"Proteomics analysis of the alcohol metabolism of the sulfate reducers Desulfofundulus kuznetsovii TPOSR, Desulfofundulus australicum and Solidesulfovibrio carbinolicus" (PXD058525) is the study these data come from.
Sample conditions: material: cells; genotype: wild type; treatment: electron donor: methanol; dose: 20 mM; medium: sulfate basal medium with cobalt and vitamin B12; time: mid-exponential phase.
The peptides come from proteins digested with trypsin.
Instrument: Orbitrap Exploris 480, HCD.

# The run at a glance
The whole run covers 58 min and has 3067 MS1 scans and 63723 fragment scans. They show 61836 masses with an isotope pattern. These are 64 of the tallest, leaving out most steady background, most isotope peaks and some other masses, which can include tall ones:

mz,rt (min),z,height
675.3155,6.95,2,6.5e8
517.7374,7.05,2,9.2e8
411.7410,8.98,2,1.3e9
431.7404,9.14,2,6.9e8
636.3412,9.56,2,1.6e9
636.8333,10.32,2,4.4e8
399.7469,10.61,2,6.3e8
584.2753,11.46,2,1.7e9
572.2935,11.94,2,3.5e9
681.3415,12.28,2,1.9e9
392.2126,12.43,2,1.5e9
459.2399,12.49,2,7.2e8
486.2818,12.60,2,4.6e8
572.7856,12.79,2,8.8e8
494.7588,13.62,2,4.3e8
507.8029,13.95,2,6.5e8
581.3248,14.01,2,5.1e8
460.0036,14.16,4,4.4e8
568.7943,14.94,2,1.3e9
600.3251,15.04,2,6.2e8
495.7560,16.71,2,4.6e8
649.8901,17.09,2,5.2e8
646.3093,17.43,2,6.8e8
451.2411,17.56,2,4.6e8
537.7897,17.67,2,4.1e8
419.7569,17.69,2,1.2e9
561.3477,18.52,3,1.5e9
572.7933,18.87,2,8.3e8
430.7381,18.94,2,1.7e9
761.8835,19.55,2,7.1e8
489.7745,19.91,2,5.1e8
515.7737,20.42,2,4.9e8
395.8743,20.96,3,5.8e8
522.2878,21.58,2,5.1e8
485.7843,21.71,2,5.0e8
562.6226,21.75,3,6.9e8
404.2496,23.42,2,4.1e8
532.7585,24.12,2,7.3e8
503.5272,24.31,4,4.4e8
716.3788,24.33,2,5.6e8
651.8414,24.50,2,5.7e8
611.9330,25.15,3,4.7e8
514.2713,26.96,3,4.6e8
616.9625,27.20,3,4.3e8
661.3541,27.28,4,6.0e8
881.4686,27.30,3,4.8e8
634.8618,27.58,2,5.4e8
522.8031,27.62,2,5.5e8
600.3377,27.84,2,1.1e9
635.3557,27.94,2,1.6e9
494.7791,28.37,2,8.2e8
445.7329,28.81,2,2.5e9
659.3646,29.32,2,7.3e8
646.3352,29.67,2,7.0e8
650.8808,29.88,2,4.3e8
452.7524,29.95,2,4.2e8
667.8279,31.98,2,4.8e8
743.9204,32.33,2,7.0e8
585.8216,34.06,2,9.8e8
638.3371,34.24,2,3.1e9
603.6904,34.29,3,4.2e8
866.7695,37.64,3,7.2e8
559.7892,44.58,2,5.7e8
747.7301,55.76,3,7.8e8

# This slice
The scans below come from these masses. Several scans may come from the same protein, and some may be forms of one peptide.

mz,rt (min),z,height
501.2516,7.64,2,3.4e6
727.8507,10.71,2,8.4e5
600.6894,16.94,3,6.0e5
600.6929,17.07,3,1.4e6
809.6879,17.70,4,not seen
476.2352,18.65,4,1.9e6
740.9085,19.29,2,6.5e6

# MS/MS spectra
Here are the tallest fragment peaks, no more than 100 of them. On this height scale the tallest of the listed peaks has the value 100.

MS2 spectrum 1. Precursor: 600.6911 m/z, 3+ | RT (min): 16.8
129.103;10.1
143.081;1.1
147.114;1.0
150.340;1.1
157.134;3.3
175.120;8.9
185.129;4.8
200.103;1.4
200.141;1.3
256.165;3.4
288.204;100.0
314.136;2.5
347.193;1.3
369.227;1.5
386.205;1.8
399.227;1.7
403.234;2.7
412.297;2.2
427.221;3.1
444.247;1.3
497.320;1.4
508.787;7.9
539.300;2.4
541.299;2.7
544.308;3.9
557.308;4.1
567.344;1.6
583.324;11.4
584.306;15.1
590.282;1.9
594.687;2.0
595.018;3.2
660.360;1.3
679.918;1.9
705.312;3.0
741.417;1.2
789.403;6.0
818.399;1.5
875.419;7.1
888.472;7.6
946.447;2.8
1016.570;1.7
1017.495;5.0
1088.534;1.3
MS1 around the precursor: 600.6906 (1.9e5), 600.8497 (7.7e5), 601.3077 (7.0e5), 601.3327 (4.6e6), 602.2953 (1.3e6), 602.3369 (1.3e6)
Assignment: QALEPKPAVNAAIKPPR
Certainty: 90%
Competing matches: n/a
Source protein: DUF459 domain-containing protein (C3Y92_12300, A0A4P6HPF1, Solidesulfovibrio carbinolicus)
Peak identities: y1 = 175.120, b2 = 200.103, y3 = 369.227, y4 = 497.320, y11(2+) = 567.344, precursor-H2O(3+) = 594.687, precursor-NH3(3+) = 595.018, y13(2+) = 679.918
Likely also present: LAKVEAELAEK (2+, m/z 600.85): y1 = 147.114, b2 = 185.129, y3 = 347.193, y6 = 660.360, b7 = 741.417, y7 = 789.403, y8 = 888.472, y9 = 1016.570

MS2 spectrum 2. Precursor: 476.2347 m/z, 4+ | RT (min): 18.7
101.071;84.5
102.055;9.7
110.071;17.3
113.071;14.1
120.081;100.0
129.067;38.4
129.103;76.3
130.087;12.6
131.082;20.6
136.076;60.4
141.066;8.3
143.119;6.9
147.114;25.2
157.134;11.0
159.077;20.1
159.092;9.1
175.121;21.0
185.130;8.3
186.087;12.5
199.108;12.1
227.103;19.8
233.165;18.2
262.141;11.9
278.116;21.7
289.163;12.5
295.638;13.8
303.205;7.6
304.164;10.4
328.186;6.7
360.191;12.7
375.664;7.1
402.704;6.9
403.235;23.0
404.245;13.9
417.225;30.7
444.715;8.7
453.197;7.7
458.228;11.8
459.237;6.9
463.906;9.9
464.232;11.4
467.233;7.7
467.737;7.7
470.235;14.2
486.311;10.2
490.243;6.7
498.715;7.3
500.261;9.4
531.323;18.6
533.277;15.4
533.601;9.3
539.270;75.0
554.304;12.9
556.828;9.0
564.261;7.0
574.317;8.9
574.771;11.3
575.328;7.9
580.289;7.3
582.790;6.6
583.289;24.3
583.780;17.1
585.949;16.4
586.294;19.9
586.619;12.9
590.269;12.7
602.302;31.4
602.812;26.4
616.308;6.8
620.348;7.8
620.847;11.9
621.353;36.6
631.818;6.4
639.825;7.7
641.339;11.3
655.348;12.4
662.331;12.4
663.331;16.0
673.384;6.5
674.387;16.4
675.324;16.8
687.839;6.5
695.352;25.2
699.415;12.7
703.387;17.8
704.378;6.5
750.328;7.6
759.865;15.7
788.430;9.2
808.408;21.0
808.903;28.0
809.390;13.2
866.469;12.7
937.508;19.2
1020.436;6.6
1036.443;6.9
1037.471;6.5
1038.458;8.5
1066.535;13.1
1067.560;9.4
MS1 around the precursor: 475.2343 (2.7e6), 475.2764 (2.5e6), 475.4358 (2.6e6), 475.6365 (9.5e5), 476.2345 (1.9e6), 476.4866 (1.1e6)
Assignment: GAGTPEWHEAYTAKVER
Certainty: 99%
Competing matches: n/a
Source protein: DUF459 domain-containing protein (C3Y92_12300, A0A4P6HPF1, Solidesulfovibrio carbinolicus)
Peak identities: a2 = 101.071, Imm-E = 102.055, Imm-H = 110.071, b2 = 129.067, Imm-Y = 136.076, Imm-W = 159.092, y1 = 175.121, b3 = 186.087, y2 = 304.164, y3 = 403.235, y11(3+) = 463.906, y4 = 531.323, b15(3+) = 533.601, y13(3+) = 539.270, y10(2+) = 602.302, y11(2+) = 695.352, int(PEWHEA) = 750.328, y12(2+) = 759.865, y13(2+) = 808.408, y13(2+)+i = 808.903, y7 = 866.469, y8 = 937.508, b10 = 1036.443, y9 = 1066.535

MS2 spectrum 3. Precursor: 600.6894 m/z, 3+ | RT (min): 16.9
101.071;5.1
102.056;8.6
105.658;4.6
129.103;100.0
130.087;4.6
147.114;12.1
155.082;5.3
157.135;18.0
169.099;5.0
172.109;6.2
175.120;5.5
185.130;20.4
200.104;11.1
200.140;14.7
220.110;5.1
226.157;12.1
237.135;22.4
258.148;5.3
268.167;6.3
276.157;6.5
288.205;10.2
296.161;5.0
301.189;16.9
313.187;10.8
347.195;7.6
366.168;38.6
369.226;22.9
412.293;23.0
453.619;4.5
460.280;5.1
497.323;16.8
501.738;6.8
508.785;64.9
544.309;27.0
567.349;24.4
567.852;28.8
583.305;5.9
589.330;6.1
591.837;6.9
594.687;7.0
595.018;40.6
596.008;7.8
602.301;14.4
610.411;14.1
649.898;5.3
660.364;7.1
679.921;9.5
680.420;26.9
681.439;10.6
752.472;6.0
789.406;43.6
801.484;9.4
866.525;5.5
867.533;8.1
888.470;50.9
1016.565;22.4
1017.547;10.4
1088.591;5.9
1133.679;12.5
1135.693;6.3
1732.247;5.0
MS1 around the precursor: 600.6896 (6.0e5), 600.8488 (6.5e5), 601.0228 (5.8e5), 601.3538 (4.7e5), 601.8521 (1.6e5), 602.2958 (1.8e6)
The same precursor as scan 1 and at about the same time. Shared peaks include scan 1's b2, y1, y3, y4, y11(2+) and y13(2+).
Assignment: QALEPKPAVNAAIKPPR
Certainty: 99%
Competing matches: n/a
Source protein: DUF459 domain-containing protein (C3Y92_12300, A0A4P6HPF1, Solidesulfovibrio carbinolicus)
Peak identities: a1 = 101.071, Imm-E = 102.056, a2 = 172.109, y1 = 175.120, b2 = 200.104, int(PAV) = 268.167, b3-NH3 = 296.161, b3 = 313.187, y3 = 369.226, y4 = 497.323, y11(2+) = 567.349, y11(2+)+i = 567.852, precursor-H2O(3+) = 594.687, precursor-NH3(3+) = 595.018, y5 = 610.411, y13(2+) = 679.921, y6 = 681.439, y7 = 752.472, y8 = 866.525, y11 = 1133.679
Likely also present: LAKVEAELAEK (2+, m/z 600.85): y1 = 147.114, b2 = 185.130, y2 = 276.157, y3 = 347.195, b4 = 412.293, y4 = 460.280, y6 = 660.364, y7 = 789.406, y8 = 888.470, y9 = 1016.565

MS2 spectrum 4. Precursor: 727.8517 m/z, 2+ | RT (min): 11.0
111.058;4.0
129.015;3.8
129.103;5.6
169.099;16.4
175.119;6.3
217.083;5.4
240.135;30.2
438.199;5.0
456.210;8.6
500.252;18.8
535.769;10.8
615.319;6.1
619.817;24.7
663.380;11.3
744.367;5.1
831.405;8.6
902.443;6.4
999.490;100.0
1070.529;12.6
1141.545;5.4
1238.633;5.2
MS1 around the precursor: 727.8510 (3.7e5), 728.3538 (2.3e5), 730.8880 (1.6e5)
Assignment: SEPAAPASESGQAPR
Certainty: 99%
Competing matches: n/a
Source protein: DUF459 domain-containing protein (C3Y92_12300, A0A4P6HPF1, Solidesulfovibrio carbinolicus)
Peak identities: int(PA) = 169.099, y1 = 175.119, b2 = 217.083, int(PAA) = 240.135, b5-H2O = 438.199, b5 = 456.210, y10(2+) = 500.252, y11(2+) = 535.769, y6 = 615.319, y13(2+) = 619.817, y7 = 744.367, y8 = 831.405, y9 = 902.443, y10 = 999.490, y11 = 1070.529, y12 = 1141.545, y13 = 1238.633

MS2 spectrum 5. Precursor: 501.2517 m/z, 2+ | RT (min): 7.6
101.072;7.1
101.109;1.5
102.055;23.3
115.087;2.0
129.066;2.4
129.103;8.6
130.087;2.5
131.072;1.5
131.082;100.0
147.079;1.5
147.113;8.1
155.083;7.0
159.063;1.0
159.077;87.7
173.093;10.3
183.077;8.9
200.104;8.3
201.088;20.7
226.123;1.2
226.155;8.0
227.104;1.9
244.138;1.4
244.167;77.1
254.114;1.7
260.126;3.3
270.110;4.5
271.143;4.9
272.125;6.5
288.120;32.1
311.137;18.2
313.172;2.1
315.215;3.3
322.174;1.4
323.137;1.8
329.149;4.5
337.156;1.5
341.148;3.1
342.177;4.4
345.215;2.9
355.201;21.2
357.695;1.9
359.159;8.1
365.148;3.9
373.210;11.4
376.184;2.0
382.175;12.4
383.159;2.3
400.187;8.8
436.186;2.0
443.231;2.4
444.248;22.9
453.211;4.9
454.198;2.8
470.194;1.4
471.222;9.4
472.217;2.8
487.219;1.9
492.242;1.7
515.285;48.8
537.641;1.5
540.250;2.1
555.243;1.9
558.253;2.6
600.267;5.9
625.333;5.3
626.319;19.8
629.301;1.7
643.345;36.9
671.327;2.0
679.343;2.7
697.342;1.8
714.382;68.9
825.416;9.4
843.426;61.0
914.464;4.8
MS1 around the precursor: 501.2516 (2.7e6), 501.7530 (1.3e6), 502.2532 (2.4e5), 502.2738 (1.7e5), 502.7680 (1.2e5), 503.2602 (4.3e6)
Assignment: SAEAQAAEPK
Certainty: 99%
Competing matches: n/a
Source protein: DUF459 domain-containing protein (C3Y92_12300, A0A4P6HPF1, Solidesulfovibrio carbinolicus)
Peak identities: Imm-Q = 101.072, Imm-K = 101.109, Imm-E = 102.055, y1-H2O = 129.103, y1-NH3 = 130.087, a2 = 131.082, y1 = 147.113, b2 = 159.077, int(AE-CO) = 173.093, int(AE-H2O) = 183.077, int(AQ) = 200.104, int(AE) = 201.088, y2-H2O = 226.155, int(EP) = 227.104, y2 = 244.167, int(AEA-H2O) = 254.114, a3 = 260.126, b3-H2O = 270.110, int(AQA) = 271.143, int(AEA) = 272.125, b3 = 288.120, int(EAQ-H2O) = 311.137, y6-H2O(2+) = 313.172, y6(2+) = 322.174, int(EAQ) = 329.149, b4-H2O = 341.148, int(AQAA) = 342.177, y3-H2O = 355.201, y7(2+) = 357.695, b4 = 359.159, y3 = 373.210, int(AEAQ) = 400.187, y4 = 444.248, b5-NH3 = 470.194, b5 = 487.219, precursor-H2O(2+) = 492.242, y5 = 515.285, b6 = 558.253, y6-H2O = 625.333, y6-NH3 = 626.319, y6 = 643.345, y7 = 714.382, y8-H2O = 825.416, y8 = 843.426, y9 = 914.464

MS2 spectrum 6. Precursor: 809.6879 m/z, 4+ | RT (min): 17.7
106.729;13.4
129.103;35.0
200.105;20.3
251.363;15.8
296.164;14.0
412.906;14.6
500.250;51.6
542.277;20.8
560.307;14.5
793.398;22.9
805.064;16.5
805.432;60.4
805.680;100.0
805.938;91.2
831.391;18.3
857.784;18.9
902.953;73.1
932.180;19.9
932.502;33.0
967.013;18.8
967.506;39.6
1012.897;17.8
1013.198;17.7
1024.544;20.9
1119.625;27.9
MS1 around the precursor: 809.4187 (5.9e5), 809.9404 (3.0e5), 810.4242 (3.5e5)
Assignment: QALEPKPAVNAAIKPPRSEPAAPASESGQAPR
Certainty: 60%
Competing matches: another sequence or form (prob. 40%)
Source protein: DUF459 domain-containing protein (C3Y92_12300, A0A4P6HPF1, Solidesulfovibrio carbinolicus), if the peptide is right
Peak identities: b2 = 200.105, b3-NH3 = 296.164, y10(2+) = 500.250, b11(2+) = 560.307, precursor-NH3(4+) = 805.432, precursor-NH3(4+)+i = 805.680, y8 = 831.391, y18(2+) = 902.953, y28(3+) = 932.180, y19(2+) = 967.013, y19(2+)+i = 967.506, y30(3+) = 1012.897, b11 = 1119.625

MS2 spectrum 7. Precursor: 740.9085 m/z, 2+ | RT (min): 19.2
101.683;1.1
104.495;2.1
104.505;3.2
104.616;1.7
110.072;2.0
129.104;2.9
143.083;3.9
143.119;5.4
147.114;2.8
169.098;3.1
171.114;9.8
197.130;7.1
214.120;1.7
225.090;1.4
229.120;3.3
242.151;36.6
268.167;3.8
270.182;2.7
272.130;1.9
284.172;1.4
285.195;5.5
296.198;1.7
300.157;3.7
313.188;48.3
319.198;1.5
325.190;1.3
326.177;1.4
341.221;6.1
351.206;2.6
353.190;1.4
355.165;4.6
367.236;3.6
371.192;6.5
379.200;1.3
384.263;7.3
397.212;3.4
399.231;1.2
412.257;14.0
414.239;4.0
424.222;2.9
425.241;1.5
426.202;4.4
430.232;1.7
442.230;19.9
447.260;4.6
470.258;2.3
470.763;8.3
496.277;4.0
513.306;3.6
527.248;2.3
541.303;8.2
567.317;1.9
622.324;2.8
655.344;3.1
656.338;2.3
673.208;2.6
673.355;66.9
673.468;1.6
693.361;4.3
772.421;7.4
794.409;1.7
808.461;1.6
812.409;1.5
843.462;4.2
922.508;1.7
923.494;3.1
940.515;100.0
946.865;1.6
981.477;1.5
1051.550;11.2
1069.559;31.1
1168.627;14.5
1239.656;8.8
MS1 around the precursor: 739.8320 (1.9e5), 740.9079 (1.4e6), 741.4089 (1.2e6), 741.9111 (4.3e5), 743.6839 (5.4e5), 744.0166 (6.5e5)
Assignment: AAVAVEPAVPEQATK
Certainty: 99%
Competing matches: n/a
Source protein: DUF459 domain-containing protein (C3Y92_12300, A0A4P6HPF1, Solidesulfovibrio carbinolicus)
Peak identities: y1-H2O = 129.104, b2 = 143.083, int(AV-CO) = 143.119, y1 = 147.114, int(PA) = 169.098, int(AV) = 171.114, int(VP) = 197.130, int(VE) = 229.120, b3 = 242.151, int(PAV) = 268.167, int(VAV) = 270.182, a4 = 285.195, int(AVE) = 300.157, b4 = 313.188, y3 = 319.198, int(AVAV) = 341.221, int(PEQ) = 355.165, a5 = 384.263, int(AVEP) = 397.212, b5 = 412.257, int(PEQA) = 426.202, y4-NH3 = 430.232, y4 = 447.260, y9(2+) = 470.763, a6 = 513.306, int(PEQAT) = 527.248, b6 = 541.303, int(PAVPEQ) = 622.324, y6-H2O = 655.344, y6 = 673.355, y7 = 772.421, b9 = 808.461, y8 = 843.462, y9-H2O = 922.508, y9-NH3 = 923.494, y9 = 940.515, y10-H2O = 1051.550, y10 = 1069.559, y11 = 1168.627, y12 = 1239.656

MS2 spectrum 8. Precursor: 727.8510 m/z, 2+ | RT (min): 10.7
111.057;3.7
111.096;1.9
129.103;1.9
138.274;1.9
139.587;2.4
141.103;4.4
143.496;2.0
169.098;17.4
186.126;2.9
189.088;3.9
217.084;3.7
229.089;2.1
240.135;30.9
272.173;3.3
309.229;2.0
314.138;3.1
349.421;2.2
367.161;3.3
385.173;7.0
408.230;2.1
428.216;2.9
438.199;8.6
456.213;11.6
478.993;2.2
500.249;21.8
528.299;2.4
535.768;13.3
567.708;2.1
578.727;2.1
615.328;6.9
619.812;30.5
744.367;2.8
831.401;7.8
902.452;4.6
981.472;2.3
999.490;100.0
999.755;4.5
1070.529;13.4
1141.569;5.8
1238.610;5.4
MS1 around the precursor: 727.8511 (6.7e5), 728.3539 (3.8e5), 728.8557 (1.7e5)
Same precursor as scan 4 and at about the same time. Shared peaks include scan 4's y8, y10, y10(2+), y11, y11(2+), y12, y13 and y13(2+).
Assignment: SEPAAPASESGQAPR
Certainty: 99%
Competing matches: n/a
Source protein: DUF459 domain-containing protein (C3Y92_12300, A0A4P6HPF1, Solidesulfovibrio carbinolicus)
Peak identities: int(PA-CO) = 141.103, int(PA) = 169.098, a2 = 189.088, b2 = 217.084, int(PAA) = 240.135, y2 = 272.173, b3 = 314.138, b4-H2O = 367.161, b4 = 385.173, a5 = 428.216, b5-H2O = 438.199, b5 = 456.213, y10(2+) = 500.249, y5 = 528.299, y11(2+) = 535.768, y6 = 615.328, y13(2+) = 619.812, y7 = 744.367, y8 = 831.401, y10-H2O = 981.472, y10 = 999.490, y11 = 1070.529, y12 = 1141.569, y13 = 1238.610

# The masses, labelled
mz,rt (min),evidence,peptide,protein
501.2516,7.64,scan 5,SAEAQAAEPK,DUF459 domain-containing protein (A0A4P6HPF1)
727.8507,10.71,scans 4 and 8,SEPAAPASESGQAPR,DUF459 domain-containing protein (A0A4P6HPF1)
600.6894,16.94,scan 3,QALEPKPAVNAAIKPPR,DUF459 domain-containing protein (A0A4P6HPF1)
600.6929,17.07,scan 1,QALEPKPAVNAAIKPPR,DUF459 domain-containing protein (A0A4P6HPF1)
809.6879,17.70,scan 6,QALEPKPAVNAAIKPPRSEPAAPASESGQAPR (uncertain),"DUF459 domain-containing protein (A0A4P6HPF1), if the peptide is right"
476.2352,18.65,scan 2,GAGTPEWHEAYTAKVER,DUF459 domain-containing protein (A0A4P6HPF1)
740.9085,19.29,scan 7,AAVAVEPAVPEQATK,DUF459 domain-containing protein (A0A4P6HPF1)

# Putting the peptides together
- Scans 1, 2, 3, 4, 5, 7 and 8: 5 peptides of DUF459 domain-containing protein (C3Y92_12300, A0A4P6HPF1, Solidesulfovibrio carbinolicus). These scans cover residues 65-121 and 207-223 of its 331 residues. Scan 6 may belong here too.